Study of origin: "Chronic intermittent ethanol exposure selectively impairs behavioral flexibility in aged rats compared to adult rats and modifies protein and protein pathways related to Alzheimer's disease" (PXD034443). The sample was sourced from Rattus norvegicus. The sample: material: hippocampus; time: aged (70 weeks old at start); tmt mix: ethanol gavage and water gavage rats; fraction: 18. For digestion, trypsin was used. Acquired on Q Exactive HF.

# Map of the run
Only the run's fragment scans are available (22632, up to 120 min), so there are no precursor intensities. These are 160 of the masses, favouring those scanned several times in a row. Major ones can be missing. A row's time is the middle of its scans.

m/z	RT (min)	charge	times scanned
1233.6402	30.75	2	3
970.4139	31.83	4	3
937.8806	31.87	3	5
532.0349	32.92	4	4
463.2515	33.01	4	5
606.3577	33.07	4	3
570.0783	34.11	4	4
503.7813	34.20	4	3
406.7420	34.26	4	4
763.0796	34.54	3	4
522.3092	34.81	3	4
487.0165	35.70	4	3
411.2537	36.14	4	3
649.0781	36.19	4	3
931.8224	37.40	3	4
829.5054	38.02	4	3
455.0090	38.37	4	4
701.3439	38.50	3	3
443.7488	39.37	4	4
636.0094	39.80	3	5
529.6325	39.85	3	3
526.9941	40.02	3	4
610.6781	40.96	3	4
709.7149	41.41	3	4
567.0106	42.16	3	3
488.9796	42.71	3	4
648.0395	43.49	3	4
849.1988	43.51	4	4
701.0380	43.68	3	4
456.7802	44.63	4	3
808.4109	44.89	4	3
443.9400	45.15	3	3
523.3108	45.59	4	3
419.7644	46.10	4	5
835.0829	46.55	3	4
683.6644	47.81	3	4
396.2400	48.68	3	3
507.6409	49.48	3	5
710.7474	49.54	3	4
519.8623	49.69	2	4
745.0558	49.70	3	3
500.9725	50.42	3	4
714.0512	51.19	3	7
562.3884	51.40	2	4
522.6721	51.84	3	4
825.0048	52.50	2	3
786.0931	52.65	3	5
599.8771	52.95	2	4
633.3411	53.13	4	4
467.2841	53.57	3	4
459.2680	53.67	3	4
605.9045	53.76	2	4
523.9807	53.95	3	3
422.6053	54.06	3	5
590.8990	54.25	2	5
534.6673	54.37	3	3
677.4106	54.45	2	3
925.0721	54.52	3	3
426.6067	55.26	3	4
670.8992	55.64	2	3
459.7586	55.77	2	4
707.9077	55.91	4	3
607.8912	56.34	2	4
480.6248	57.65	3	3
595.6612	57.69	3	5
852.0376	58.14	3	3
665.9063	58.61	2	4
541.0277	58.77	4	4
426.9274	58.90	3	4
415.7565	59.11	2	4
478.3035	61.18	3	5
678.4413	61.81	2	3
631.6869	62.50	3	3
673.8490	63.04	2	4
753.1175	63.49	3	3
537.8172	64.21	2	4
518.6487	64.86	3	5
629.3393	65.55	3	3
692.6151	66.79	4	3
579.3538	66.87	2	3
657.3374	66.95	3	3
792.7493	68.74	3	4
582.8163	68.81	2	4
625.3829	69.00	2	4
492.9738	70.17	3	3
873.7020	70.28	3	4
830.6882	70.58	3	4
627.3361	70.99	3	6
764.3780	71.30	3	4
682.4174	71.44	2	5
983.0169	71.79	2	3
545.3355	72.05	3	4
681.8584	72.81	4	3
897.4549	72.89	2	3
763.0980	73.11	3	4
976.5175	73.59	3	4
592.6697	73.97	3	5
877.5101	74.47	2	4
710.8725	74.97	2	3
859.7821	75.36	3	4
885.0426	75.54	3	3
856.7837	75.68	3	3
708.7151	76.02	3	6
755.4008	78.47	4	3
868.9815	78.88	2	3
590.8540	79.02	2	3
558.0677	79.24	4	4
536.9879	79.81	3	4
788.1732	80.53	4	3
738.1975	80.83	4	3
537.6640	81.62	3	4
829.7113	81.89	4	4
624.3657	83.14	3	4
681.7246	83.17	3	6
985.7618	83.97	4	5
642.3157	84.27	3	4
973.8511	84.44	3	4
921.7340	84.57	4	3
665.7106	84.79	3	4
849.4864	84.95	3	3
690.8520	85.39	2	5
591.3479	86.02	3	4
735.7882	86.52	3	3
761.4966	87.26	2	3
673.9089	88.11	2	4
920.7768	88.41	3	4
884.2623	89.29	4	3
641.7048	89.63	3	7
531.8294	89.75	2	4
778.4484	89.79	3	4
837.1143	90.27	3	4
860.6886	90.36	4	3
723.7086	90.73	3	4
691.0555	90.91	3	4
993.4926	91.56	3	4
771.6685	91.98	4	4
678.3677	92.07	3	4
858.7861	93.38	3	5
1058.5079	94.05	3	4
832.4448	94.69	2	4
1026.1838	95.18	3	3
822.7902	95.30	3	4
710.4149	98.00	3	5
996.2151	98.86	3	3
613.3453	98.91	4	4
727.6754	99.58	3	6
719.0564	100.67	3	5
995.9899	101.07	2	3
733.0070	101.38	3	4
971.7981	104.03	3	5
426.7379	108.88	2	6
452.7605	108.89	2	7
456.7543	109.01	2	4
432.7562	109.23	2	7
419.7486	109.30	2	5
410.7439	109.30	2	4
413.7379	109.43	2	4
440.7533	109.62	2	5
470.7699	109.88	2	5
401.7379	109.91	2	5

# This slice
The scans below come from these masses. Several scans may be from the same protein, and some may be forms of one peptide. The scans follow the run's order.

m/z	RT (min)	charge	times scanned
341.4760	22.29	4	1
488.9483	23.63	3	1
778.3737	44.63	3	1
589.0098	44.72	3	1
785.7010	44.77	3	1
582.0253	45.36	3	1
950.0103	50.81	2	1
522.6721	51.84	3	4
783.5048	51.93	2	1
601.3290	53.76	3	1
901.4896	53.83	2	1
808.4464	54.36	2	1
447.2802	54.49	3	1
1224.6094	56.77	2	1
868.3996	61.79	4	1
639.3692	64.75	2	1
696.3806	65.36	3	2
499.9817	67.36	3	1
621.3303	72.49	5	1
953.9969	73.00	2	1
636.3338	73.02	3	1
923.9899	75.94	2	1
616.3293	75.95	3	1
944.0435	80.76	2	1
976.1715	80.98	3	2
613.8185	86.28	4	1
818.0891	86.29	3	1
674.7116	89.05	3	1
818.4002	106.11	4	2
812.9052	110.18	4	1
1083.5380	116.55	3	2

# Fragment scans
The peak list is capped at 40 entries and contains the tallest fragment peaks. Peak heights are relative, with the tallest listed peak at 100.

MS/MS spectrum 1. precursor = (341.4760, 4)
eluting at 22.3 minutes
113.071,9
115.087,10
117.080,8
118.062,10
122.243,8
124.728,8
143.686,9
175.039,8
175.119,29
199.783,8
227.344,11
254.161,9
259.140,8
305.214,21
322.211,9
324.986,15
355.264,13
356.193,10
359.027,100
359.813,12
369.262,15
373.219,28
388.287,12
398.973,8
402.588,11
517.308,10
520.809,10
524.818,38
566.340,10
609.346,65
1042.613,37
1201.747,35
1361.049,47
Leading candidate: unassigned

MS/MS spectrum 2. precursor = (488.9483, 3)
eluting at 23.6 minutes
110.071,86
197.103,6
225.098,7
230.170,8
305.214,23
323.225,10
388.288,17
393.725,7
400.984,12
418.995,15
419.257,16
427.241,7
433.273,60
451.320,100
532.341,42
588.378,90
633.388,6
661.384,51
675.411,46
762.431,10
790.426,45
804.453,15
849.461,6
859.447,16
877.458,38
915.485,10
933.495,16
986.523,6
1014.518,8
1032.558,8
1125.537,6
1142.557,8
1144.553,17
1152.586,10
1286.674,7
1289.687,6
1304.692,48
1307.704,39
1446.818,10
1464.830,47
Leading candidate: [TMTpro]-QVEESHK[TMTpro]
Reliability: 99%
Runners-up: none
From: Noelin (Olfm1, Q62609)
Marked peaks:
110.071,86 immonium H
197.103,6 internal-SH-CO
225.098,7 internal-SH
230.170,8 n/a
305.214,23 cleaved tag
323.225,10 n/a
388.288,17 n/a
393.725,7 y4-H2O²⁺
400.984,12 n/a
418.995,15 n/a
419.257,16 n/a
427.241,7 n/a
433.273,60 b1
451.320,100 y1
532.341,42 b2
588.378,90 y2
633.388,6 a3
661.384,51 b3
675.411,46 y3
762.431,10 a4
790.426,45 b4
804.453,15 y4
849.461,6 a5
859.447,16 b5-H2O
877.458,38 b5
915.485,10 y5-H2O
933.495,16 y5
986.523,6 a6
1014.518,8 b6
1032.558,8 y6
1125.537,6 n/a
1142.557,8 n/a
1144.553,17 n/a
1152.586,10 n/a
1286.674,7 n/a
1289.687,6 n/a
1304.692,48 n/a
1307.704,39 n/a
1446.818,10 n/a
1464.830,47 prec

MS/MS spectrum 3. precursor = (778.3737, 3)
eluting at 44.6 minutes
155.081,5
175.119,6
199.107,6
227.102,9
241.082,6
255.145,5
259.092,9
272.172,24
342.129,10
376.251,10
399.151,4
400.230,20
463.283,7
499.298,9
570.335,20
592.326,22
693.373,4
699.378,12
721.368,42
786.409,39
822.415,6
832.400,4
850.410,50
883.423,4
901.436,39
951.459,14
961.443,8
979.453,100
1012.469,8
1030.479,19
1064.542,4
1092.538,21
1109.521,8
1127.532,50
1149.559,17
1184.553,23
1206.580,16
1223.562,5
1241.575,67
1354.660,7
Leading candidate: [TMTpro]-ASEEEEIGGPEDSEAVQPR
Reliability: 99%
Runners-up: none
From: Nucleolar protein 3 (Nol3, Q62881)
Marked peaks:
155.081,5 internal-GP
175.119,6 y1
199.107,6 internal-PE-CO
227.102,9 internal-PE
241.082,6 internal-EE-H2O
255.145,5 y2-NH3
259.092,9 internal-EE
272.172,24 y2
342.129,10 internal-PED
376.251,10 b1
399.151,4 internal-GPED
400.230,20 y3
463.283,7 b2
499.298,9 y4
570.335,20 y5
592.326,22 b3
693.373,4 a4
699.378,12 y6
721.368,42 b4
786.409,39 y7
822.415,6 a5
832.400,4 b5-H2O
850.410,50 b5
883.423,4 y8-H2O
901.436,39 y8
951.459,14 a6
961.443,8 b6-H2O
979.453,100 b6
1012.469,8 y9-H2O
1030.479,19 y9
1064.542,4 a7
1092.538,21 b7
1109.521,8 y10-H2O
1127.532,50 y10
1149.559,17 b8
1184.553,23 y11
1206.580,16 b9
1223.562,5 y12-H2O
1241.575,67 y12
1354.660,7 y13

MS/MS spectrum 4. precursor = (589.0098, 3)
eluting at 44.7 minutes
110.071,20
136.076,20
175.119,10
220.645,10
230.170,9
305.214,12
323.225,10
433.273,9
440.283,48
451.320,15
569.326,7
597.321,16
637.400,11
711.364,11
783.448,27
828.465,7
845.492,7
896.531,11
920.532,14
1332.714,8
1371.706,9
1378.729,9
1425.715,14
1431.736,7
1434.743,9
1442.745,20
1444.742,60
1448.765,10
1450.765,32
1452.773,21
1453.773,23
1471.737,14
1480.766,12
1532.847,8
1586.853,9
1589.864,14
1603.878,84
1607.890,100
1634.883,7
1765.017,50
Leading candidate: [TMTpro]-QQQRPWWK[TMTpro]
Reliability: 85%
Runners-up: something else, probability 15%
From: Ubiquinol-cytochrome c reductase complex assembly factor 4 (Uqcc4, D4ACY1)
Marked peaks:
110.071,20 n/a
136.076,20 n/a
175.119,10 n/a
220.645,10 n/a
230.170,9 n/a
305.214,12 cleaved tag
323.225,10 n/a
433.273,9 b1
440.283,48 n/a
451.320,15 y1
569.326,7 n/a
597.321,16 n/a
637.400,11 y2
711.364,11 n/a
783.448,27 n/a
828.465,7 b4-NH3
845.492,7 b4
896.531,11 n/a
920.532,14 y4
1332.714,8 n/a
1371.706,9 n/a
1378.729,9 n/a
1425.715,14 n/a
1431.736,7 n/a
1434.743,9 n/a
1442.745,20 n/a
1444.742,60 n/a
1448.765,10 n/a
1450.765,32 n/a
1452.773,21 n/a
1453.773,23 n/a
1471.737,14 n/a
1480.766,12 n/a
1532.847,8 n/a
1586.853,9 n/a
1589.864,14 n/a
1603.878,84 n/a
1607.890,100 n/a
1634.883,7 n/a
1765.017,50 prec

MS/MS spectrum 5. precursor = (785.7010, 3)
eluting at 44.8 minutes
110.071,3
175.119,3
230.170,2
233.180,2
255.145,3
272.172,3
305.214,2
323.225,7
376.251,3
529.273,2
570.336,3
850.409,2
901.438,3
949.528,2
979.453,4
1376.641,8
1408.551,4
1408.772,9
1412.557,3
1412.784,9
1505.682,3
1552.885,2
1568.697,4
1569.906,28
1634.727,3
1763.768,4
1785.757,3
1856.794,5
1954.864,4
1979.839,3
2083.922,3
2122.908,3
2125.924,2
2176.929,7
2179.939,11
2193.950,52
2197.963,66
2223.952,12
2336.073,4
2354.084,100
Leading candidate: no confident match

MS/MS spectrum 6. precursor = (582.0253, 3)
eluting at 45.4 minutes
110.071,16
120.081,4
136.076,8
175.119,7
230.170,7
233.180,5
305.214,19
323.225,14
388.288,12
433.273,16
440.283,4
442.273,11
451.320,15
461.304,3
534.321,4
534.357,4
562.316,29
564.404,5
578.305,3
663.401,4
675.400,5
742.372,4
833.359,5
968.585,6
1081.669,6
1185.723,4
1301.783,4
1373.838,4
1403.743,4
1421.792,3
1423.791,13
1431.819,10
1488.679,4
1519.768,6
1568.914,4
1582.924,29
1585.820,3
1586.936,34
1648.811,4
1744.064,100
Leading candidate: [TMTpro]-GTTVLTYK[TMTpro]PR
Reliability: 90%
Runners-up: none
From: Vacuolar protein sorting 13 homolog D (Vps13d, A0A8I6GHP9)
Marked peaks:
110.071,16 n/a
120.081,4 n/a
136.076,8 immonium Y
175.119,7 y1
230.170,7 n/a
233.180,5 n/a
305.214,19 cleaved tag
323.225,14 n/a
388.288,12 n/a
433.273,16 n/a
440.283,4 n/a
442.273,11 n/a
451.320,15 n/a
461.304,3 n/a
534.321,4 n/a
534.357,4 n/a
562.316,29 n/a
564.404,5 n/a
578.305,3 n/a
663.401,4 b4
675.400,5 n/a
742.372,4 n/a
833.359,5 n/a
968.585,6 y5
1081.669,6 y6
1185.723,4 n/a
1301.783,4 n/a
1373.838,4 n/a
1403.743,4 n/a
1421.792,3 n/a
1423.791,13 n/a
1431.819,10 n/a
1488.679,4 n/a
1519.768,6 n/a
1568.914,4 n/a
1582.924,29 n/a
1585.820,3 n/a
1586.936,34 n/a
1648.811,4 n/a
1744.064,100 prec

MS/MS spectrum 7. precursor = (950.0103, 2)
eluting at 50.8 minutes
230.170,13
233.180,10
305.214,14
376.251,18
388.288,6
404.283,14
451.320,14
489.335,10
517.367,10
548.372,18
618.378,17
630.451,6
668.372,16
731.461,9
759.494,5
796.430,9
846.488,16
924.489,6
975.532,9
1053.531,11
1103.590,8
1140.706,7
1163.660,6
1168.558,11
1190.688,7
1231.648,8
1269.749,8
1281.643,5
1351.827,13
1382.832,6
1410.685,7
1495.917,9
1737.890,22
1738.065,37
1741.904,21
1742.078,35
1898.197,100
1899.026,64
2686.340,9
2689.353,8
Leading candidate: [TMTpro]-AIEIDEQQGC[Carbamidomethyl]K[TMTpro]
Reliability: 99%
Runners-up: none
From: FGFR1 oncogene partner 2 homolog (Fgfr1op2, Q6TA25)
Marked peaks:
230.170,13 n/a
233.180,10 n/a
305.214,14 cleaved tag
376.251,18 b1
388.288,6 n/a
404.283,14 n/a
451.320,14 y1
489.335,10 b2
517.367,10 n/a
548.372,18 n/a
618.378,17 b3
630.451,6 n/a
668.372,16 y3
731.461,9 b4
759.494,5 n/a
796.430,9 y4
846.488,16 b5
924.489,6 y5
975.532,9 b6
1053.531,11 y6
1103.590,8 b7
1140.706,7 n/a
1163.660,6 n/a
1168.558,11 y7
1190.688,7 n/a
1231.648,8 b8
1269.749,8 n/a
1281.643,5 y8
1351.827,13 n/a
1382.832,6 n/a
1410.685,7 y9
1495.917,9 n/a
1737.890,22 n/a
1738.065,37 n/a
1741.904,21 n/a
1742.078,35 n/a
1898.197,100 n/a
1899.026,64 n/a
2686.340,9 n/a
2689.353,8 n/a

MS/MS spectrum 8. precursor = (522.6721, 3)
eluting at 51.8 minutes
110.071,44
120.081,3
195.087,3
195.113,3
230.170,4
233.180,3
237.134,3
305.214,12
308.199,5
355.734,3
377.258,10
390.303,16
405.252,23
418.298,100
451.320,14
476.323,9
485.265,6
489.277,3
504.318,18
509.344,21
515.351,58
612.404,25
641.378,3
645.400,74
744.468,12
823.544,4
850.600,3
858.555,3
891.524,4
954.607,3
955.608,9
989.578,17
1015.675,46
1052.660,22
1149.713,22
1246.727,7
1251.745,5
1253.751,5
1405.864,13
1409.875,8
Leading candidate: [TMTpro]-IPPPLVHGK[TMTpro]
Reliability: 99%
Runners-up: none
From: Creatine kinase U-type, mitochondrial (Ckmt1, P25809)
Marked peaks:
110.071,44 immonium H
120.081,3 n/a
195.087,3 internal-HG
195.113,3 internal-PP
230.170,4 n/a
233.180,3 n/a
237.134,3 internal-VH
305.214,12 cleaved tag
308.199,5 internal-PPL
355.734,3 n/a
377.258,10 n/a
390.303,16 a1
405.252,23 internal-PPPL
418.298,100 b1
451.320,14 y1
476.323,9 n/a
485.265,6 n/a
489.277,3 n/a
504.318,18 internal-PPPLV
509.344,21 n/a
515.351,58 b2
612.404,25 b3
641.378,3 internal-PPPLVH
645.400,74 y3
744.468,12 y4
823.544,4 n/a
850.600,3 n/a
858.555,3 n/a
891.524,4 n/a
954.607,3 y6
955.608,9 n/a
989.578,17 n/a
1015.675,46 n/a
1052.660,22 n/a
1149.713,22 n/a
1246.727,7 n/a
1251.745,5 n/a
1253.751,5 n/a
1405.864,13 n/a
1409.875,8 n/a

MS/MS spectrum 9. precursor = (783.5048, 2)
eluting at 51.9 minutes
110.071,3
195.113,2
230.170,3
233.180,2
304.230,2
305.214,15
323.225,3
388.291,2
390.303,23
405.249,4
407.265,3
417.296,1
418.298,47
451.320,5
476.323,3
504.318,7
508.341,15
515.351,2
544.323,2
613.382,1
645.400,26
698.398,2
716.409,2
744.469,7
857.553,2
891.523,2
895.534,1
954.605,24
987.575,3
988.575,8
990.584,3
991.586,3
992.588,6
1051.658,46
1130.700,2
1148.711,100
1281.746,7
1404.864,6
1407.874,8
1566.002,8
The same neutral mass as scan 8, at another charge and at about the same time. The peaks in common include scan 8's b1, b2, y1, y3, y4 and y6.
Leading candidate: [TMTpro]-IPPPLVHGK[TMTpro]
Reliability: 99%
Runners-up: none
From: Creatine kinase U-type, mitochondrial (Ckmt1, P25809)
Marked peaks:
110.071,3 immonium H
195.113,2 internal-PP
230.170,3 n/a
233.180,2 n/a
304.230,2 n/a
305.214,15 cleaved tag
323.225,3 n/a
388.291,2 n/a
390.303,23 a1
405.249,4 internal-PPPL
407.265,3 internal-PPLV
417.296,1 n/a
418.298,47 b1
451.320,5 y1
476.323,3 n/a
504.318,7 internal-PPPLV
508.341,15 y2
515.351,2 b2
544.323,2 internal-PPLVH
613.382,1 n/a
645.400,26 y3
698.398,2 n/a
716.409,2 n/a
744.469,7 y4
857.553,2 y5
891.523,2 n/a
895.534,1 n/a
954.605,24 y6
987.575,3 n/a
988.575,8 n/a
990.584,3 n/a
991.586,3 n/a
992.588,6 n/a
1051.658,46 y7
1130.700,2 n/a
1148.711,100 y8
1281.746,7 n/a
1404.864,6 n/a
1407.874,8 n/a
1566.002,8 prec

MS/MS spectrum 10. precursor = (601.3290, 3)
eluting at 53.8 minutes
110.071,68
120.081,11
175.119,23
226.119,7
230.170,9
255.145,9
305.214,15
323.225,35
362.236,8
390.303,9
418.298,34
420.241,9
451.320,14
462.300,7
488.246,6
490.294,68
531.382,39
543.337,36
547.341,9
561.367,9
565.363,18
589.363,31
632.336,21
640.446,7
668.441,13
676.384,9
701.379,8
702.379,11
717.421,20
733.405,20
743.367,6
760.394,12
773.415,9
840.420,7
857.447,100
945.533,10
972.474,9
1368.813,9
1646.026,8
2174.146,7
Leading candidate: [TMTpro]-GQVQLDPQTLQDR
Reliability: 99%
Runners-up: none
From: Breakpoint cluster region protein (Bcr, F1LXF1)
Marked peaks:
110.071,68 n/a
120.081,11 n/a
175.119,23 y1
226.119,7 internal-PQ
230.170,9 n/a
255.145,9 n/a
305.214,15 cleaved tag
323.225,35 n/a
362.236,8 b1
390.303,9 n/a
418.298,34 n/a
420.241,9 n/a
451.320,14 n/a
462.300,7 a2
488.246,6 n/a
490.294,68 b2
531.382,39 n/a
543.337,36 n/a
547.341,9 n/a
561.367,9 a3
565.363,18 n/a
589.363,31 b3
632.336,21 y5
640.446,7 n/a
668.441,13 n/a
676.384,9 n/a
701.379,8 n/a
702.379,11 n/a
717.421,20 b4
733.405,20 n/a
743.367,6 y6-NH3
760.394,12 y6
773.415,9 n/a
840.420,7 y7-NH3
857.447,100 y7
945.533,10 b6
972.474,9 y8
1368.813,9 n/a
1646.026,8 n/a
2174.146,7 n/a

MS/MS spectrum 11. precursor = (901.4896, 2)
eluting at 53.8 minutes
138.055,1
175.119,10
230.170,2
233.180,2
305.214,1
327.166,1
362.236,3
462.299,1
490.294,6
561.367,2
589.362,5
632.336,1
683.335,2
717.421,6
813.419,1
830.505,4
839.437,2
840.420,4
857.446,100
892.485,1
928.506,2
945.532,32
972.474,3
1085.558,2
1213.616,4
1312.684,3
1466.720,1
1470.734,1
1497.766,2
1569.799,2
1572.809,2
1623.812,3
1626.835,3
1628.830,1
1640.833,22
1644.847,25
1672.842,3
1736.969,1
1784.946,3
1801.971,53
The same neutral mass as scan 10, in a different charge state and at about the same time. Recurring here: that scan's b2, b3, b4, b6, y1, y5, y7 and y8.
Leading candidate: [TMTpro]-GQVQLDPQTLQDR
Reliability: 99%
Runners-up: none
From: Breakpoint cluster region protein (Bcr, F1LXF1)
Marked peaks:
138.055,1 n/a
175.119,10 y1
230.170,2 n/a
233.180,2 n/a
305.214,1 cleaved tag
327.166,1 internal-PQT
362.236,3 b1
462.299,1 a2
490.294,6 b2
561.367,2 a3
589.362,5 b3
632.336,1 y5
683.335,2 internal-PQTLQD
717.421,6 b4
813.419,1 n/a
830.505,4 b5
839.437,2 y7-H2O
840.420,4 y7-NH3
857.446,100 y7
892.485,1 prec-H2O²⁺
928.506,2 b6-NH3
945.532,32 b6
972.474,3 y8
1085.558,2 y9
1213.616,4 y10
1312.684,3 y11
1466.720,1 n/a
1470.734,1 n/a
1497.766,2 n/a
1569.799,2 n/a
1572.809,2 n/a
1623.812,3 n/a
1626.835,3 n/a
1628.830,1 n/a
1640.833,22 n/a
1644.847,25 n/a
1672.842,3 n/a
1736.969,1 n/a
1784.946,3 n/a
1801.971,53 prec

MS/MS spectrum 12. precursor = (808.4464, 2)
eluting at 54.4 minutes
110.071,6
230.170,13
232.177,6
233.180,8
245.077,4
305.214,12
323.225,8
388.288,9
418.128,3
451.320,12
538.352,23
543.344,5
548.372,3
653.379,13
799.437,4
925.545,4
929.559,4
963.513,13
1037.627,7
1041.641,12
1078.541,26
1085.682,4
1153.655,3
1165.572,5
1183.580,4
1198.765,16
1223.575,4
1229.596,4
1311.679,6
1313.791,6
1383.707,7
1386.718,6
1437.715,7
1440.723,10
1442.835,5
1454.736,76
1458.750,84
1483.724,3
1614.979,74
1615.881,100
Leading candidate: [Acetyl]-MEDIK[TMTpro]DSK[TMTpro]
Reliability: 99%
Runners-up: none
From: Ectonucleoside triphosphate diphosphohydrolase 1 (Entpd1, P97687)
Marked peaks:
110.071,6 n/a
230.170,13 n/a
232.177,6 n/a
233.180,8 n/a
245.077,4 n/a
305.214,12 cleaved tag
323.225,8 n/a
388.288,9 n/a
418.128,3 b3
451.320,12 y1
538.352,23 y2
543.344,5 y4²⁺
548.372,3 n/a
653.379,13 y3
799.437,4 prec-H2O²⁺
925.545,4 n/a
929.559,4 n/a
963.513,13 b5
1037.627,7 n/a
1041.641,12 n/a
1078.541,26 b6
1085.682,4 y4
1153.655,3 n/a
1165.572,5 b7
1183.580,4 n/a
1198.765,16 y5
1223.575,4 n/a
1229.596,4 n/a
1311.679,6 n/a
1313.791,6 y6
1383.707,7 n/a
1386.718,6 n/a
1437.715,7 n/a
1440.723,10 n/a
1442.835,5 y7
1454.736,76 n/a
1458.750,84 n/a
1483.724,3 n/a
1614.979,74 n/a
1615.881,100 prec

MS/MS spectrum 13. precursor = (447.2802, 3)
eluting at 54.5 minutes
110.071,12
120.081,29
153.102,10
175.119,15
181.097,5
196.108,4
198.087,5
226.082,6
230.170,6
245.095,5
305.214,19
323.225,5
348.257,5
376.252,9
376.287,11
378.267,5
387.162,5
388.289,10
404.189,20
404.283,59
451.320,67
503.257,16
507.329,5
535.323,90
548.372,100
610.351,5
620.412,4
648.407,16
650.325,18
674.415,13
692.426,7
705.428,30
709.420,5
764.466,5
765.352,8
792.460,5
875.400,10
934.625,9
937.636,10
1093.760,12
Leading candidate: [TMTpro]-VMIGSPK[TMTpro]
Reliability: 99%
Runners-up: none
From: Tensin 3 (Tns3, A0A8I6A502)
Marked peaks:
110.071,12 n/a
120.081,29 n/a
153.102,10 n/a
175.119,15 n/a
181.097,5 n/a
196.108,4 n/a
198.087,5 n/a
226.082,6 n/a
230.170,6 n/a
245.095,5 n/a
305.214,19 cleaved tag
323.225,5 n/a
348.257,5 n/a
376.252,9 n/a
376.287,11 a1
378.267,5 n/a
387.162,5 n/a
388.289,10 n/a
404.189,20 n/a
404.283,59 b1
451.320,67 y1
503.257,16 n/a
507.329,5 a2
535.323,90 b2
548.372,100 y2
610.351,5 n/a
620.412,4 a3
648.407,16 b3
650.325,18 n/a
674.415,13 y4-H2O
692.426,7 y4
705.428,30 b4
709.420,5 n/a
764.466,5 a5
765.352,8 n/a
792.460,5 b5
875.400,10 n/a
934.625,9 n/a
937.636,10 n/a
1093.760,12 n/a

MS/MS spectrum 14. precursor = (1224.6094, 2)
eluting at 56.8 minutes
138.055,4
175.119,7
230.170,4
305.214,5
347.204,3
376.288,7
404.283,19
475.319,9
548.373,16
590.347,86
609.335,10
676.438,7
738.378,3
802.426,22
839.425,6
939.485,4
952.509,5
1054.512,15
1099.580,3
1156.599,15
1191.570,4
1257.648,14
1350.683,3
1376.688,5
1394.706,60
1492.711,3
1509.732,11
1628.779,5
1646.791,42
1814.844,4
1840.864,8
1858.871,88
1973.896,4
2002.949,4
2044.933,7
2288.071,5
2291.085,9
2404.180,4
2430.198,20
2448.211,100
Leading candidate: [TMTpro]-VADPDHDHTGFLTEYVATR
Reliability: 99%
Runners-up: none
From: Mitogen-activated protein kinase 1 (Mapk1, P63086)
Marked peaks:
138.055,4 n/a
175.119,7 y1
230.170,4 n/a
305.214,5 cleaved tag
347.204,3 y3
376.288,7 a1
404.283,19 b1
475.319,9 b2
548.373,16 n/a
590.347,86 b3
609.335,10 y5
676.438,7 n/a
738.378,3 y6
802.426,22 b5
839.425,6 y7
939.485,4 b6
952.509,5 y8
1054.512,15 b7
1099.580,3 y9
1156.599,15 y10
1191.570,4 b8
1257.648,14 y11
1350.683,3 n/a
1376.688,5 y12-H2O
1394.706,60 y12
1492.711,3 y13-NH3
1509.732,11 y13
1628.779,5 y14-H2O
1646.791,42 y14
1814.844,4 n/a
1840.864,8 y16-H2O
1858.871,88 y16
1973.896,4 y17
2002.949,4 b15
2044.933,7 y18
2288.071,5 n/a
2291.085,9 n/a
2404.180,4 n/a
2430.198,20 n/a
2448.211,100 prec

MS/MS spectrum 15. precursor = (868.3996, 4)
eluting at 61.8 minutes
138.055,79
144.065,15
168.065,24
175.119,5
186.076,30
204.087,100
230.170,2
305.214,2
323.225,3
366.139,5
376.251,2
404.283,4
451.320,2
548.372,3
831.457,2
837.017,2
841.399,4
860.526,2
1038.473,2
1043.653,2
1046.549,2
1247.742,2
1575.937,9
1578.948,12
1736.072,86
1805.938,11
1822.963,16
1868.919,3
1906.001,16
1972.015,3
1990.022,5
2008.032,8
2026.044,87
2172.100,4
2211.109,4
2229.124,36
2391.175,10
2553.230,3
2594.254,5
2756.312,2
Leading candidate: [TMTpro]-VQN[Glycan:HexNAc5Hex3Fuc1]MSQSIEVLDR
Reliability: 90%
Runners-up: none
From: Noelin (Olfm1, Q62609)
Marked peaks:
138.055,79 oxonium HexNAc fragment
144.065,15 oxonium HexNAc fragment
168.065,24 oxonium HexNAc-2H2O
175.119,5 y1
186.076,30 oxonium HexNAc-H2O
204.087,100 oxonium HexNAc
230.170,2 n/a
305.214,2 cleaved tag
323.225,3 n/a
366.139,5 oxonium HexHexNAc
376.251,2 n/a
404.283,4 b1
451.320,2 n/a
548.372,3 n/a
831.457,2 y7
837.017,2 n/a
841.399,4 n/a
860.526,2 n/a
1038.473,2 n/a
1043.653,2 n/a
1046.549,2 y9
1247.742,2 n/a
1575.937,9 n/a
1578.948,12 n/a
1736.072,86 n/a
1805.938,11 n/a
1822.963,16 Y0
1868.919,3 n/a
1906.001,16 n/a
1972.015,3 n/a
1990.022,5 n/a
2008.032,8 n/a
2026.044,87 Y1
2172.100,4 Y1+Fuc
2211.109,4 n/a
2229.124,36 Y2
2391.175,10 Y3
2553.230,3 Y4
2594.254,5 n/a
2756.312,2 n/a

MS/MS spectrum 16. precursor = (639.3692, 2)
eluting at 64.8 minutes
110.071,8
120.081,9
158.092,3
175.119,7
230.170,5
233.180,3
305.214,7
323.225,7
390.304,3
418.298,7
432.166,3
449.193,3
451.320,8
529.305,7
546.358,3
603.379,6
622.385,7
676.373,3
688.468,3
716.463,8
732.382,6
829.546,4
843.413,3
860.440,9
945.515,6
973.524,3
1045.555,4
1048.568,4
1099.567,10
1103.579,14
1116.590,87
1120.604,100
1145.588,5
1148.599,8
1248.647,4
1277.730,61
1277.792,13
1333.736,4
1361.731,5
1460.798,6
Leading candidate: [TMTpro]-LQGLLGC[Carbamidomethyl]GR
Reliability: 90%
Runners-up: none
From: Aldehyde dehydrogenase family 3 member B1 (Aldh3b1, Q5XI42)
Marked peaks:
110.071,8 n/a
120.081,9 n/a
158.092,3 y1-NH3
175.119,7 y1
230.170,5 n/a
233.180,3 n/a
305.214,7 cleaved tag
323.225,7 n/a
390.304,3 a1
418.298,7 b1
432.166,3 y4-NH3
449.193,3 y4
451.320,8 n/a
529.305,7 n/a
546.358,3 b2
603.379,6 b3
622.385,7 n/a
676.373,3 n/a
688.468,3 a4
716.463,8 b4
732.382,6 y7
829.546,4 b5
843.413,3 y8-NH3
860.440,9 y8
945.515,6 n/a
973.524,3 n/a
1045.555,4 n/a
1048.568,4 n/a
1099.567,10 n/a
1103.579,14 n/a
1116.590,87 n/a
1120.604,100 n/a
1145.588,5 n/a
1148.599,8 n/a
1248.647,4 n/a
1277.730,61 prec
1277.792,13 n/a
1333.736,4 n/a
1361.731,5 n/a
1460.798,6 n/a

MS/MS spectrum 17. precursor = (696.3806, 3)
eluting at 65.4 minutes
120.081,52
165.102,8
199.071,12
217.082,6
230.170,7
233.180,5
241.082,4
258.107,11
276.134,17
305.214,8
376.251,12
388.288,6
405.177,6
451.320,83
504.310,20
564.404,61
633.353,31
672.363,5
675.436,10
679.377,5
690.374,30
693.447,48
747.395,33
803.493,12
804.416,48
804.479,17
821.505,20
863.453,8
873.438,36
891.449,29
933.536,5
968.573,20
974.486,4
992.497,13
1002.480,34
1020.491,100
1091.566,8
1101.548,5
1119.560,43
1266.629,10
Leading candidate: [TMTpro]-AQEGGGSEVFQELK[TMTpro]
Reliability: 99%
Runners-up: none
From: Protein FAM98A (Fam98a, Q5FWT1)
Marked peaks:
120.081,52 immonium F
165.102,8 n/a
199.071,12 internal-SE-H2O
217.082,6 internal-SE
230.170,7 n/a
233.180,5 n/a
241.082,4 n/a
258.107,11 internal-QE
276.134,17 internal-FQ
305.214,8 cleaved tag
376.251,12 b1
388.288,6 n/a
405.177,6 internal-FQE
451.320,83 y1
504.310,20 b2
564.404,61 y2
633.353,31 b3
672.363,5 b4-H2O
675.436,10 y3-H2O
679.377,5 n/a
690.374,30 b4
693.447,48 y3
747.395,33 b5
803.493,12 y4-H2O
804.416,48 b6
804.479,17 y4-NH3
821.505,20 y4
863.453,8 a7
873.438,36 b7-H2O
891.449,29 b7
933.536,5 n/a
968.573,20 y5
974.486,4 n/a
992.497,13 a8
1002.480,34 b8-H2O
1020.491,100 b8
1091.566,8 a9
1101.548,5 b9-H2O
1119.560,43 b9
1266.629,10 b10

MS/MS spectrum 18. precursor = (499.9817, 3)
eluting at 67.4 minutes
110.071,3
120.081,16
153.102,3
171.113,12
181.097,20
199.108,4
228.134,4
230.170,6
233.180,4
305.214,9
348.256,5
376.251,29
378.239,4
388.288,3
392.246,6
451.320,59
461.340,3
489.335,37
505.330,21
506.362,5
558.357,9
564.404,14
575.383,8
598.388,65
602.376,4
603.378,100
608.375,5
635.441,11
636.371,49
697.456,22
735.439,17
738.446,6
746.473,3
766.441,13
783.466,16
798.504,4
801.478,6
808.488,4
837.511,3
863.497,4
Leading candidate: [TMTpro]-ALNPTVFK[TMTpro]
Reliability: 99%
Runners-up: none
From: Plasma protease C1 inhibitor (Serping1, Q6P734)
Marked peaks:
110.071,3 n/a
120.081,16 immonium F
153.102,3 n/a
171.113,12 internal-PT-CO
181.097,20 internal-PT-H2O
199.108,4 internal-PT
228.134,4 internal-LN
230.170,6 n/a
233.180,4 n/a
305.214,9 cleaved tag
348.256,5 a1
376.251,29 b1
378.239,4 n/a
388.288,3 n/a
392.246,6 n/a
451.320,59 y1
461.340,3 a2
489.335,37 b2
505.330,21 n/a
506.362,5 n/a
558.357,9 n/a
564.404,14 n/a
575.383,8 a3
598.388,65 y2
602.376,4 n/a
603.378,100 b3
608.375,5 n/a
635.441,11 n/a
636.371,49 n/a
697.456,22 y3
735.439,17 n/a
738.446,6 n/a
746.473,3 n/a
766.441,13 n/a
783.466,16 b5-H2O
798.504,4 y4
801.478,6 b5
808.488,4 n/a
837.511,3 n/a
863.497,4 n/a

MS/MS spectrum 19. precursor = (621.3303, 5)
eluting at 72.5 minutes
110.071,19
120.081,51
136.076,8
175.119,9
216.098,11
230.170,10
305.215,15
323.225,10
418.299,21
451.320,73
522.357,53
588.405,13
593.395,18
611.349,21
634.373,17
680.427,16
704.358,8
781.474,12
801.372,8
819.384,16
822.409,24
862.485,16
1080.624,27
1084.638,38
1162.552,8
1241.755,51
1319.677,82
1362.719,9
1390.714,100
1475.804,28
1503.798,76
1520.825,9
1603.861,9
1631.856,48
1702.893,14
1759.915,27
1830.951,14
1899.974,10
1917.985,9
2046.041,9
Leading candidate: [TMTpro]-LSELDDRADALQAGASQFETSAAK[TMTpro]
Reliability: 99%
Runners-up: none
From: Vesicle-associated membrane protein 2 (Vamp2, P63045) (or a close relative)
Marked peaks:
110.071,19 n/a
120.081,51 immonium F
136.076,8 n/a
175.119,9 n/a
216.098,11 internal-SQ
230.170,10 n/a
305.215,15 cleaved tag
323.225,10 n/a
418.299,21 b1
451.320,73 y1
522.357,53 y2
588.405,13 n/a
593.395,18 y3
611.349,21 n/a
634.373,17 b3
680.427,16 y4
704.358,8 n/a
781.474,12 y5
801.372,8 n/a
819.384,16 n/a
822.409,24 n/a
862.485,16 b5
1080.624,27 n/a
1084.638,38 n/a
1162.552,8 n/a
1241.755,51 n/a
1319.677,82 b9
1362.719,9 a10
1390.714,100 b10
1475.804,28 a11
1503.798,76 b11
1520.825,9 n/a
1603.861,9 a12
1631.856,48 b12
1702.893,14 b13
1759.915,27 b14
1830.951,14 b15
1899.974,10 b16-H2O
1917.985,9 b16
2046.041,9 b17

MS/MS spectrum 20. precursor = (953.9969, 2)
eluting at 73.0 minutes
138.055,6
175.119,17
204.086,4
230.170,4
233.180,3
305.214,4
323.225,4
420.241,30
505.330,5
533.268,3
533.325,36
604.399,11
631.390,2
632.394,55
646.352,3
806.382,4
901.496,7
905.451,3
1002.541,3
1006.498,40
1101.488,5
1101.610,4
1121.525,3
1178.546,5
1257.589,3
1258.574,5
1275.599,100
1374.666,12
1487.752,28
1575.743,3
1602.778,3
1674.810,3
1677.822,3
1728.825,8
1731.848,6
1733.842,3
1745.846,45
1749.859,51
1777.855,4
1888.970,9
Leading candidate: [TMTpro]-DLVPGDTVC[Carbamidomethyl]LSVGDR
Reliability: 99%
Runners-up: none
From: Calcium-transporting ATPase type 2C member 1 (Atp2c1, Q64566)
Marked peaks:
138.055,6 n/a
175.119,17 y1
204.086,4 n/a
230.170,4 n/a
233.180,3 n/a
305.214,4 cleaved tag
323.225,4 n/a
420.241,30 b1
505.330,5 a2
533.268,3 y5
533.325,36 b2
604.399,11 a3
631.390,2 n/a
632.394,55 b3
646.352,3 y6
806.382,4 y7
901.496,7 b6
905.451,3 y8
1002.541,3 b7
1006.498,40 y9
1101.488,5 n/a
1101.610,4 b8
1121.525,3 y10
1178.546,5 y11
1257.589,3 y12-H2O
1258.574,5 y12-NH3
1275.599,100 y12
1374.666,12 y13
1487.752,28 y14
1575.743,3 n/a
1602.778,3 n/a
1674.810,3 n/a
1677.822,3 n/a
1728.825,8 n/a
1731.848,6 n/a
1733.842,3 n/a
1745.846,45 n/a
1749.859,51 n/a
1777.855,4 n/a
1888.970,9 n/a

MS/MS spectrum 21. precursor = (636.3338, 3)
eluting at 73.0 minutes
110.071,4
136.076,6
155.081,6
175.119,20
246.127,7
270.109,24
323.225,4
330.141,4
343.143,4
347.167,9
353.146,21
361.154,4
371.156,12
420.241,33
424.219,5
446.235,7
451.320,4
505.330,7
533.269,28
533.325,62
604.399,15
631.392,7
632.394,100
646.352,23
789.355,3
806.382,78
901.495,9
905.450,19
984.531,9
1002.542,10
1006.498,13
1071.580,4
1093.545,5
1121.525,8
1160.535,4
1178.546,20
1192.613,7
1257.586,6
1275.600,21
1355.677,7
The same neutral mass as scan 20, in a different charge state and at about the same time. The peaks in common include that scan's y5, y6, y7, y8, y9, y10, y11 and y12.
Leading candidate: [TMTpro]-DLVPGDTVC[Carbamidomethyl]LSVGDR
Reliability: 99%
Runners-up: none
From: Calcium-transporting ATPase type 2C member 1 (Atp2c1, Q64566)
Marked peaks:
110.071,4 n/a
136.076,6 n/a
155.081,6 internal-PG
175.119,20 y1
246.127,7 n/a
270.109,24 internal-PGD
323.225,4 n/a
330.141,4 y3-NH3
343.143,4 internal-TVC[Carbamidomethyl]-H2O
347.167,9 y3
353.146,21 n/a
361.154,4 internal-TVC[Carbamidomethyl]
371.156,12 internal-PGDT
420.241,33 b1
424.219,5 n/a
446.235,7 y4
451.320,4 n/a
505.330,7 a2
533.269,28 y5
533.325,62 b2
604.399,15 a3
631.392,7 n/a
632.394,100 b3
646.352,23 y6
789.355,3 y7-NH3
806.382,78 y7
901.495,9 b6
905.450,19 y8
984.531,9 b7-H2O
1002.542,10 b7
1006.498,13 y9
1071.580,4 n/a
1093.545,5 n/a
1121.525,8 y10
1160.535,4 y11-H2O
1178.546,20 y11
1192.613,7 n/a
1257.586,6 y12-H2O
1275.600,21 y12
1355.677,7 n/a

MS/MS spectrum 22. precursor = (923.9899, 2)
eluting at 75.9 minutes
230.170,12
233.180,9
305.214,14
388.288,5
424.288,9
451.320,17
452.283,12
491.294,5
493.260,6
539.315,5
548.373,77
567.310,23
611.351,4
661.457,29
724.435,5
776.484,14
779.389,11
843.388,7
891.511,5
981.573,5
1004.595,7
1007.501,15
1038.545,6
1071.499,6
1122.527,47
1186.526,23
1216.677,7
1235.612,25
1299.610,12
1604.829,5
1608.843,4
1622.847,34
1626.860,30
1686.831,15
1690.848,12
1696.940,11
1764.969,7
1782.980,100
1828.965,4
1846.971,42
Leading candidate: [TMTpro]-FDM[Oxidation]ELDDLPK[TMTpro]
Reliability: 99%
Runners-up: none
From: Mitogen-activated protein kinase 1 (Mapk1, P63086) (or a close relative)
Marked peaks:
230.170,12 n/a
233.180,9 n/a
305.214,14 cleaved tag
388.288,5 n/a
424.288,9 a1
451.320,17 y1
452.283,12 b1
491.294,5 n/a
493.260,6 n/a
539.315,5 a2
548.373,77 y2
567.310,23 b2
611.351,4 n/a
661.457,29 y3
724.435,5 n/a
776.484,14 y4
779.389,11 b4-CH4SO
843.388,7 b4
891.511,5 y5
981.573,5 n/a
1004.595,7 y6
1007.501,15 b6-CH4SO
1038.545,6 n/a
1071.499,6 b6
1122.527,47 b7-CH4SO
1186.526,23 b7
1216.677,7 y8-CH4SO
1235.612,25 b8-CH4SO
1299.610,12 b8
1604.829,5 n/a
1608.843,4 n/a
1622.847,34 n/a
1626.860,30 n/a
1686.831,15 n/a
1690.848,12 n/a
1696.940,11 n/a
1764.969,7 n/a
1782.980,100 n/a
1828.965,4 n/a
1846.971,42 prec

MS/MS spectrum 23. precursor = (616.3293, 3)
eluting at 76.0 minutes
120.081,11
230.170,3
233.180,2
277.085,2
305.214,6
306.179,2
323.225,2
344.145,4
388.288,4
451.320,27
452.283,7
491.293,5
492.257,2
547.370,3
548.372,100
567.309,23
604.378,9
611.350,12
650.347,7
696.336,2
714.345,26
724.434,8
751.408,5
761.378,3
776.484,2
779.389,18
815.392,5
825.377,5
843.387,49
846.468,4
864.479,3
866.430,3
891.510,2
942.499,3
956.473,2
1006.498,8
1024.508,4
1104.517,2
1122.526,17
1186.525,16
The same neutral mass as scan 22, at another charge and at about the same time. Shared peaks include scan 22's b1, b2, b4, b7, y1, y2, y4 and y5.
Leading candidate: [TMTpro]-FDM[Oxidation]ELDDLPK[TMTpro]
Reliability: 99%
Runners-up: none
From: Mitogen-activated protein kinase 1 (Mapk1, P63086) (or a close relative)
Marked peaks:
120.081,11 immonium F
230.170,3 n/a
233.180,2 n/a
277.085,2 internal-M[Oxidation]E
305.214,6 cleaved tag
306.179,2 n/a
323.225,2 n/a
344.145,4 internal-LDD
388.288,4 n/a
451.320,27 y1
452.283,7 b1
491.293,5 n/a
492.257,2 n/a
547.370,3 n/a
548.372,100 y2
567.309,23 b2
604.378,9 n/a
611.350,12 n/a
650.347,7 b3-CH4SO
696.336,2 b3-H2O
714.345,26 b3
724.434,8 n/a
751.408,5 n/a
761.378,3 n/a
776.484,2 y4
779.389,18 b4-CH4SO
815.392,5 a4
825.377,5 b4-H2O
843.387,49 b4
846.468,4 n/a
864.479,3 n/a
866.430,3 n/a
891.510,2 y5
942.499,3 n/a
956.473,2 b5
1006.498,8 n/a
1024.508,4 n/a
1104.517,2 n/a
1122.526,17 b7-CH4SO
1186.525,16 b7

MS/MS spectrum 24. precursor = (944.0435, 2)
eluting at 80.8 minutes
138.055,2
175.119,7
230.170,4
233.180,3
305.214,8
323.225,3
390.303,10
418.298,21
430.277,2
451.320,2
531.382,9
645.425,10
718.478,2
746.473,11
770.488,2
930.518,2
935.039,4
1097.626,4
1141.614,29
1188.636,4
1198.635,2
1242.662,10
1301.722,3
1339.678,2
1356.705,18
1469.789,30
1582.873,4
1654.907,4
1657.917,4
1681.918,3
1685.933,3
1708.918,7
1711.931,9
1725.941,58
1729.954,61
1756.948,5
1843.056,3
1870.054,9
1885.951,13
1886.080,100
Leading candidate: [TMTpro]-ILNTPNC[Carbamidomethyl]ALQIVAR
Reliability: 99%
Runners-up: none
From: Stromal cell-derived factor 1 (Cxcl12, Q80YV8)
Marked peaks:
138.055,2 n/a
175.119,7 y1
230.170,4 n/a
233.180,3 n/a
305.214,8 cleaved tag
323.225,3 n/a
390.303,10 a1
418.298,21 b1
430.277,2 n/a
451.320,2 n/a
531.382,9 b2
645.425,10 b3
718.478,2 a4
746.473,11 b4
770.488,2 y7
930.518,2 y8
935.039,4 prec-H2O²⁺
1097.626,4 n/a
1141.614,29 y10
1188.636,4 b8
1198.635,2 n/a
1242.662,10 y11
1301.722,3 b9
1339.678,2 y12-NH3
1356.705,18 y12
1469.789,30 y13
1582.873,4 n/a
1654.907,4 n/a
1657.917,4 n/a
1681.918,3 n/a
1685.933,3 n/a
1708.918,7 n/a
1711.931,9 n/a
1725.941,58 n/a
1729.954,61 n/a
1756.948,5 n/a
1843.056,3 n/a
1870.054,9 n/a
1885.951,13 n/a
1886.080,100 n/a

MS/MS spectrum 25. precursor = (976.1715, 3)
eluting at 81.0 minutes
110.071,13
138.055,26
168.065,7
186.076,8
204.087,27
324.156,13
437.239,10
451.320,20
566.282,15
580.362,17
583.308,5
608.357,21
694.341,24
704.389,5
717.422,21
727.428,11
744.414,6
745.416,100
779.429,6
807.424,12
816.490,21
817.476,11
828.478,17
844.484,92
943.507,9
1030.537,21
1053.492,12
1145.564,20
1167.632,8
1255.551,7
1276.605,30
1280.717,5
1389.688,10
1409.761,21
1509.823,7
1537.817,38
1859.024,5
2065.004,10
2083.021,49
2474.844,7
Leading candidate: [TMTpro]-TTTHVPPELEQIMDSDTFEK[TMTpro]
Reliability: 99%
Runners-up: none
From: CAAX prenyl protease (Zmpste24, A6IS04)
Marked peaks:
110.071,13 immonium H
138.055,26 n/a
168.065,7 n/a
186.076,8 n/a
204.087,27 n/a
324.156,13 internal-PPE
437.239,10 internal-PPEL
451.320,20 y1
566.282,15 internal-PPELE
580.362,17 y2
583.308,5 n/a
608.357,21 b3
694.341,24 internal-PPELEQ
704.389,5 n/a
717.422,21 a4
727.428,11 y3
744.414,6 n/a
745.416,100 b4
779.429,6 n/a
807.424,12 n/a
816.490,21 a5
817.476,11 n/a
828.478,17 y4
844.484,92 b5
943.507,9 y5
1030.537,21 y6
1053.492,12 n/a
1145.564,20 y7
1167.632,8 b8
1255.551,7 n/a
1276.605,30 y8
1280.717,5 b9
1389.688,10 y9
1409.761,21 b10
1509.823,7 a11
1537.817,38 b11
1859.024,5 n/a
2065.004,10 y15-H2O
2083.021,49 y15
2474.844,7 n/a

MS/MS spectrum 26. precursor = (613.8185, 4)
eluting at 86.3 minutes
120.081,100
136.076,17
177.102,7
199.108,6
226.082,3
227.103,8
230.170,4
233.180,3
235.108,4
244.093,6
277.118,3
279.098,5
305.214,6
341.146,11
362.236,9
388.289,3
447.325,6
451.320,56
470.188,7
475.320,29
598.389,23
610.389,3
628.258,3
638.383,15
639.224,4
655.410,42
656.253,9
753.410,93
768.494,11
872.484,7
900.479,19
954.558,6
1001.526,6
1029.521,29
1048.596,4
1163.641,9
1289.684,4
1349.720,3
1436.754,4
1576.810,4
Leading candidate: [TMTpro]-GLYDFEPENEGELGFK[TMTpro]
Reliability: 99%
Runners-up: none
From: Endophilin-A3 (Sh3gl3, O35180)
Marked peaks:
120.081,100 immonium F
136.076,17 immonium Y
177.102,7 n/a
199.108,6 internal-EP-CO
226.082,3 internal-EN-H2O
227.103,8 internal-EP
230.170,4 n/a
233.180,3 n/a
235.108,4 n/a
244.093,6 internal-EN
277.118,3 internal-FE
279.098,5 internal-YD
305.214,6 cleaved tag
341.146,11 internal-PEN
362.236,9 b1
388.289,3 n/a
447.325,6 a2
451.320,56 y1
470.188,7 internal-EPEN
475.320,29 b2
598.389,23 y2
610.389,3 a3
628.258,3 n/a
638.383,15 b3
639.224,4 n/a
655.410,42 y3
656.253,9 internal-PENEGE
753.410,93 b4
768.494,11 y4
872.484,7 a5
900.479,19 b5
954.558,6 y6
1001.526,6 a6
1029.521,29 b6
1048.596,4 n/a
1163.641,9 n/a
1289.684,4 n/a
1349.720,3 n/a
1436.754,4 n/a
1576.810,4 n/a

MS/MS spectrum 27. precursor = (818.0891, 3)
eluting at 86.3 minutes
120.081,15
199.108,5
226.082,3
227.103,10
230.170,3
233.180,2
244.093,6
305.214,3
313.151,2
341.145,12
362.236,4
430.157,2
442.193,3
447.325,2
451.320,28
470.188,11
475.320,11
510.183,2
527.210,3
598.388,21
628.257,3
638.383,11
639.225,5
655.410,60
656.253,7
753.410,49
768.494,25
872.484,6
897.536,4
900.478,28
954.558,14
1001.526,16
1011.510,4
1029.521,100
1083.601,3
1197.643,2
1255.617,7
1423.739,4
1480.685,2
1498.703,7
The same neutral mass as scan 26, in a different charge state and at about the same time. Shared peaks include that scan's b4, b5, b6, y1, y2, y3, y4 and y6.
Leading candidate: [TMTpro]-GLYDFEPENEGELGFK[TMTpro]
Reliability: 99%
Runners-up: none
From: Endophilin-A3 (Sh3gl3, O35180)
Marked peaks:
120.081,15 immonium F
199.108,5 internal-EP-CO
226.082,3 internal-EN-H2O
227.103,10 internal-EP
230.170,3 n/a
233.180,2 n/a
244.093,6 internal-EN
305.214,3 cleaved tag
313.151,2 n/a
341.145,12 internal-PEN
362.236,4 b1
430.157,2 internal-ENEG
442.193,3 n/a
447.325,2 a2
451.320,28 y1
470.188,11 internal-EPEN
475.320,11 b2
510.183,2 n/a
527.210,3 internal-PENEG
598.388,21 y2
628.257,3 n/a
638.383,11 b3
639.225,5 n/a
655.410,60 y3
656.253,7 internal-PENEGE
753.410,49 b4
768.494,25 y4
872.484,6 a5
897.536,4 y5
900.478,28 b5
954.558,14 y6
1001.526,16 a6
1011.510,4 b6-H2O
1029.521,100 b6
1083.601,3 y7
1197.643,2 y8
1255.617,7 b8
1423.739,4 y10
1480.685,2 b10-H2O
1498.703,7 b10

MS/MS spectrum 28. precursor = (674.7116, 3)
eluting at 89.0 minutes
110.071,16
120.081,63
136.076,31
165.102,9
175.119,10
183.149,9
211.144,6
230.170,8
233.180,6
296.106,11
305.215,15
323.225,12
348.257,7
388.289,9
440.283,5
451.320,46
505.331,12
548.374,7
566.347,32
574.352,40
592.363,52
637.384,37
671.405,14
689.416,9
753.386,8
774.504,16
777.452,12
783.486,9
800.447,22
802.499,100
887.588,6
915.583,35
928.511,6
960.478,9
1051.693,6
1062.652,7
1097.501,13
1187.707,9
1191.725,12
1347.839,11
Leading candidate: [TMTpro]-SLSPLLFC[Carbamidomethyl]YADK[TMTpro]
Reliability: 99%
Runners-up: none
From: Vacuolar protein sorting 13 homolog D (Vps13d, A0A8I6GHP9)
Marked peaks:
110.071,16 n/a
120.081,63 immonium F
136.076,31 immonium Y
165.102,9 n/a
175.119,10 n/a
183.149,9 internal-PL-CO
211.144,6 internal-PL
230.170,8 n/a
233.180,6 n/a
296.106,11 n/a
305.215,15 cleaved tag
323.225,12 n/a
348.257,7 n/a
388.289,9 n/a
440.283,5 n/a
451.320,46 y1
505.331,12 b2
548.374,7 n/a
566.347,32 y2
574.352,40 b3-H2O
592.363,52 b3
637.384,37 y3
671.405,14 b4-H2O
689.416,9 b4
753.386,8 n/a
774.504,16 a5
777.452,12 n/a
783.486,9 n/a
800.447,22 y4
802.499,100 b5
887.588,6 a6
915.583,35 b6
928.511,6 n/a
960.478,9 y5
1051.693,6 n/a
1062.652,7 b7
1097.501,13 n/a
1187.707,9 n/a
1191.725,12 n/a
1347.839,11 n/a

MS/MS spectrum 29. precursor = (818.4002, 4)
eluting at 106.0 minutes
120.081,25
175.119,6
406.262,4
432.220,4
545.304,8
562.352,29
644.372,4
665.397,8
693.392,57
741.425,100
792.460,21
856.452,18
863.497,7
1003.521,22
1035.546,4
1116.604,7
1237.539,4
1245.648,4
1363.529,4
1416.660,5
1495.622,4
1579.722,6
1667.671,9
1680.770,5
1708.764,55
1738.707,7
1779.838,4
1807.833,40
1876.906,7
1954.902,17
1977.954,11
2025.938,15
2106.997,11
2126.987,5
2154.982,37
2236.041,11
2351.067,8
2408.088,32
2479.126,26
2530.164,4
Leading candidate: [TMTpro]-TVGMVAGDEETYEVFAELFDPVIQER + a sodium ion in place of a proton (+21.982 Da) (site open)
Reliability: 90%
Runners-up: none
From: Creatine kinase U-type, mitochondrial (Ckmt1, P25809)
Marked peaks:
120.081,25 immonium F
175.119,6 y1
406.262,4 b1
432.220,4 y3
545.304,8 y4
562.352,29 b3
644.372,4 y5
665.397,8 a4
693.392,57 b4
741.425,100 y6
792.460,21 b5
856.452,18 y7
863.497,7 b6
1003.521,22 y8
1035.546,4 b8
1116.604,7 y9
1237.539,4 n/a
1245.648,4 y10
1363.529,4 n/a
1416.660,5 b11
1495.622,4 n/a
1579.722,6 b12
1667.671,9 n/a
1680.770,5 a13
1708.764,55 b13
1738.707,7 n/a
1779.838,4 a14
1807.833,40 b14
1876.906,7 n/a
1954.902,17 b15
1977.954,11 n/a
2025.938,15 b16
2106.997,11 y17
2126.987,5 a17
2154.982,37 b17
2236.041,11 y18
2351.067,8 y19
2408.088,32 y20
2479.126,26 y21
2530.164,4 b20

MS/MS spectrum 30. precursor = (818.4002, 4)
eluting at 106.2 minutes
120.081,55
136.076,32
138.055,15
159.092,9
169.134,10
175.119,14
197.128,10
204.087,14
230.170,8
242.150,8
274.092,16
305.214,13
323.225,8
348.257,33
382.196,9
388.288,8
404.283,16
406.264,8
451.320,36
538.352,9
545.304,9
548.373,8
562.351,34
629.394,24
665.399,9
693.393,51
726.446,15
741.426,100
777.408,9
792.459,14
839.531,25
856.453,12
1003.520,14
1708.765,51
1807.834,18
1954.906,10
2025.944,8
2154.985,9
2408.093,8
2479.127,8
Same precursor as scan 29 and at about the same time. A modification may sit on another residue here, which would move the fragments between the two sites. Recurring here: scan 29's b17, y1, y4, y6, y7, y8, y20 and y21.
Leading candidate: [TMTpro]-TVGMVAGDEETYEVFAELFDPVIQER plus a sodium ion in place of a proton (+21.982 Da), site not determined
Reliability: 90%
Runners-up: none
From: Creatine kinase U-type, mitochondrial (Ckmt1, P25809)
Marked peaks:
120.081,55 immonium F
136.076,32 immonium Y
138.055,15 n/a
159.092,9 n/a
169.134,10 internal-PV-CO
175.119,14 y1
197.128,10 internal-PV
204.087,14 n/a
230.170,8 n/a
242.150,8 internal-IQ
274.092,16 n/a
305.214,13 cleaved tag
323.225,8 n/a
348.257,33 n/a
382.196,9 n/a
388.288,8 n/a
404.283,16 n/a
406.264,8 b1
451.320,36 n/a
538.352,9 n/a
545.304,9 y4
548.373,8 n/a
562.351,34 b3
629.394,24 n/a
665.399,9 a4
693.393,51 b4
726.446,15 n/a
741.426,100 y6
777.408,9 n/a
792.459,14 b5
839.531,25 n/a
856.453,12 y7
1003.520,14 y8
1708.765,51 b13
1807.834,18 b14
1954.906,10 b15
2025.944,8 b16
2154.985,9 b17
2408.093,8 y20
2479.127,8 y21

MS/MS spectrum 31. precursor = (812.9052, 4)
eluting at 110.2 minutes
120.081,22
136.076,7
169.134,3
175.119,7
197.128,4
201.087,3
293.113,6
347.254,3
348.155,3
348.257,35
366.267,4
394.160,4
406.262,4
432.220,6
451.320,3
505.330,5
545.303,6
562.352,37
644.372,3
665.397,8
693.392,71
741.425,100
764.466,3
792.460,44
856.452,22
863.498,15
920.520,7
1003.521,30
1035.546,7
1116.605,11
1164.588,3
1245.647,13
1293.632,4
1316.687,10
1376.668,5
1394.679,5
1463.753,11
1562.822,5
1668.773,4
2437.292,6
Compared with scan 29, the neutral mass is about 21.98 Da lighter. Shared peaks include scan 29's y3, y4, y5, y6, y7, y8, y9 and y10. Shifted by that mass: scan 29's b11 to 1394.679.
Leading candidate: [TMTpro]-TVGMVAGDEETYEVFAELFDPVIQER
Reliability: 99%
Runners-up: none
From: Creatine kinase U-type, mitochondrial (Ckmt1, P25809)
Marked peaks:
120.081,22 immonium F
136.076,7 immonium Y
169.134,3 internal-PV-CO
175.119,7 y1
197.128,4 internal-PV
201.087,3 internal-AE
293.113,6 internal-YE
347.254,3 n/a
348.155,3 internal-FAE
348.257,35 n/a
366.267,4 n/a
394.160,4 internal-ETY
406.262,4 b1
432.220,6 y3
451.320,3 n/a
505.330,5 b2
545.303,6 y4
562.352,37 b3
644.372,3 y5
665.397,8 a4
693.392,71 b4
741.425,100 y6
764.466,3 a5
792.460,44 b5
856.452,22 y7
863.498,15 b6
920.520,7 b7
1003.521,30 y8
1035.546,7 b8
1116.605,11 y9
1164.588,3 b9
1245.647,13 y10
1293.632,4 b10
1316.687,10 y11
1376.668,5 b11-H2O
1394.679,5 b11
1463.753,11 y12
1562.822,5 y13
1668.773,4 b13-H2O
2437.292,6 n/a

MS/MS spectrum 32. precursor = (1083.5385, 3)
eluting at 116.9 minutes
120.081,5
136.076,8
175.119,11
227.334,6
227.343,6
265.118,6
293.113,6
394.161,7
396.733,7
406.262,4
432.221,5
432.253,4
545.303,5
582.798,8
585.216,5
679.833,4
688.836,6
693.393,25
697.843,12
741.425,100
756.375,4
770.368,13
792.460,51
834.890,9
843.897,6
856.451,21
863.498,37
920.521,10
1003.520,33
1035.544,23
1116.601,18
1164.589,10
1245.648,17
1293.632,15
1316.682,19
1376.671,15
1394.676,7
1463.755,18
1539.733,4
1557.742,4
The same neutral mass as scan 31, at another charge, but 7 min later. The peaks in common include scan 31's y4, y6, y7, y8, y9, y10, y11 and y12.
Leading candidate: [TMTpro]-TVGMVAGDEETYEVFAELFDPVIQER
Reliability: 99%
Runners-up: none
From: Creatine kinase U-type, mitochondrial (Ckmt1, P25809)
Marked peaks:
120.081,5 immonium F
136.076,8 immonium Y
175.119,11 y1
227.334,6 n/a
227.343,6 n/a
265.118,6 internal-TY
293.113,6 internal-YE
394.161,7 internal-ETY
396.733,7 n/a
406.262,4 b1
432.221,5 y3
432.253,4 n/a
545.303,5 y4
582.798,8 n/a
585.216,5 n/a
679.833,4 n/a
688.836,6 n/a
693.393,25 b4
697.843,12 n/a
741.425,100 y6
756.375,4 n/a
770.368,13 n/a
792.460,51 b5
834.890,9 n/a
843.897,6 n/a
856.451,21 y7
863.498,37 b6
920.521,10 b7
1003.520,33 y8
1035.544,23 b8
1116.601,18 y9
1164.589,10 b9
1245.648,17 y10
1293.632,15 b10
1316.682,19 y11
1376.671,15 b11-H2O
1394.676,7 b11
1463.755,18 y12
1539.733,4 b12-H2O
1557.742,4 b12

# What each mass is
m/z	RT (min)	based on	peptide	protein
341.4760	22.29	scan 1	no label	-
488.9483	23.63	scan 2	[TMTpro]-QVEESHK[TMTpro]	Olfm1
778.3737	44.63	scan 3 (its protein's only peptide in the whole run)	[TMTpro]-ASEEEEIGGPEDSEAVQPR	Nol3 (rests on one peptide)
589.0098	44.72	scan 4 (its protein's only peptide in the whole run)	[TMTpro]-QQQRPWWK[TMTpro]	Uqcc4 (rests on one peptide)
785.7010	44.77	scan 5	no label	-
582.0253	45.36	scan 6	[TMTpro]-GTTVLTYK[TMTpro]PR	Vps13d
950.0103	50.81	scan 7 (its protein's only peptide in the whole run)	[TMTpro]-AIEIDEQQGC[Carbamidomethyl]K[TMTpro]	Fgfr1op2 (rests on one peptide)
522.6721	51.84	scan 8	[TMTpro]-IPPPLVHGK[TMTpro]	Ckmt1
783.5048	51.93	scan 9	[TMTpro]-IPPPLVHGK[TMTpro]	Ckmt1
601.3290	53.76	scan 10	[TMTpro]-GQVQLDPQTLQDR	Bcr
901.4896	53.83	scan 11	[TMTpro]-GQVQLDPQTLQDR	Bcr
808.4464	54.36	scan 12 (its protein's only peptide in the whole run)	[Acetyl]-MEDIK[TMTpro]DSK[TMTpro]	Entpd1 (rests on one peptide)
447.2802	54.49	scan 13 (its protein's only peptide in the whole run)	[TMTpro]-VMIGSPK[TMTpro]	Tns3 (rests on one peptide)
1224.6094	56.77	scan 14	[TMTpro]-VADPDHDHTGFLTEYVATR	Mapk1
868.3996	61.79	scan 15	[TMTpro]-VQN[Glycan:HexNAc5Hex3Fuc1]MSQSIEVLDR	Olfm1
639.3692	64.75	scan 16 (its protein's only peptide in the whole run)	[TMTpro]-LQGLLGC[Carbamidomethyl]GR	Aldh3b1 (rests on one peptide)
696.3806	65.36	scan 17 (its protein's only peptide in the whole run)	[TMTpro]-AQEGGGSEVFQELK[TMTpro]	Fam98a (rests on one peptide)
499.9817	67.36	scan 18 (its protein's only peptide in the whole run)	[TMTpro]-ALNPTVFK[TMTpro]	Serping1 (rests on one peptide)
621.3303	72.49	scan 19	[TMTpro]-LSELDDRADALQAGASQFETSAAK[TMTpro]	Vamp2 (or a close relative)
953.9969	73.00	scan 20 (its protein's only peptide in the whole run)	[TMTpro]-DLVPGDTVC[Carbamidomethyl]LSVGDR	Atp2c1 (rests on one peptide)
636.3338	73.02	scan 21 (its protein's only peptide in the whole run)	[TMTpro]-DLVPGDTVC[Carbamidomethyl]LSVGDR	Atp2c1 (rests on one peptide)
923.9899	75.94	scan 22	[TMTpro]-FDM[Oxidation]ELDDLPK[TMTpro]	Mapk1 (or a close relative)
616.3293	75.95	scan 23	[TMTpro]-FDM[Oxidation]ELDDLPK[TMTpro]	Mapk1 (or a close relative)
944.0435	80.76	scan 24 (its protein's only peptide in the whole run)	[TMTpro]-ILNTPNC[Carbamidomethyl]ALQIVAR	Cxcl12 (rests on one peptide)
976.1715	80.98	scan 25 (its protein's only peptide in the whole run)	[TMTpro]-TTTHVPPELEQIMDSDTFEK[TMTpro]	Zmpste24 (rests on one peptide)
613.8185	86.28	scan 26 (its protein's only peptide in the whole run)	[TMTpro]-GLYDFEPENEGELGFK[TMTpro]	Sh3gl3 (rests on one peptide)
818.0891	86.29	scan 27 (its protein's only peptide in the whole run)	[TMTpro]-GLYDFEPENEGELGFK[TMTpro]	Sh3gl3 (rests on one peptide)
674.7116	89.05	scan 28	[TMTpro]-SLSPLLFC[Carbamidomethyl]YADK[TMTpro]	Vps13d
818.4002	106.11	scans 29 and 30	[TMTpro]-TVGMVAGDEETYEVFAELFDPVIQER with a sodium ion in place of a proton (+21.982 Da); the site is not settled	Ckmt1
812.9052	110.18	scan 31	[TMTpro]-TVGMVAGDEETYEVFAELFDPVIQER	Ckmt1
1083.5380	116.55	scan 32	[TMTpro]-TVGMVAGDEETYEVFAELFDPVIQER	Ckmt1

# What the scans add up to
- Scans 2 and 15: 2 peptides of Noelin (Olfm1, Q62609). These scans cover residues 101-113 and 138-144 of its 485 residues.
- Scans 6 and 28: 2 peptides of Vacuolar protein sorting 13 homolog D (Vps13d, A0A8I6GHP9). These scans cover residues 2494-2503 and 3318-3329 of its 4390 residues.
- Scans 8, 9, 29, 30, 31 and 32: 2 peptides of Creatine kinase U-type, mitochondrial (Ckmt1, P25809). These scans cover residues 105-130 and 409-417 of its 418 residues.
- Scans 14, 22 and 23: 2 peptides of Mitogen-activated protein kinase 1 (Mapk1, P63086). These scans cover residues 171-189 and 329-338 of its 358 residues. 1 of the peptides could also come from a close relative.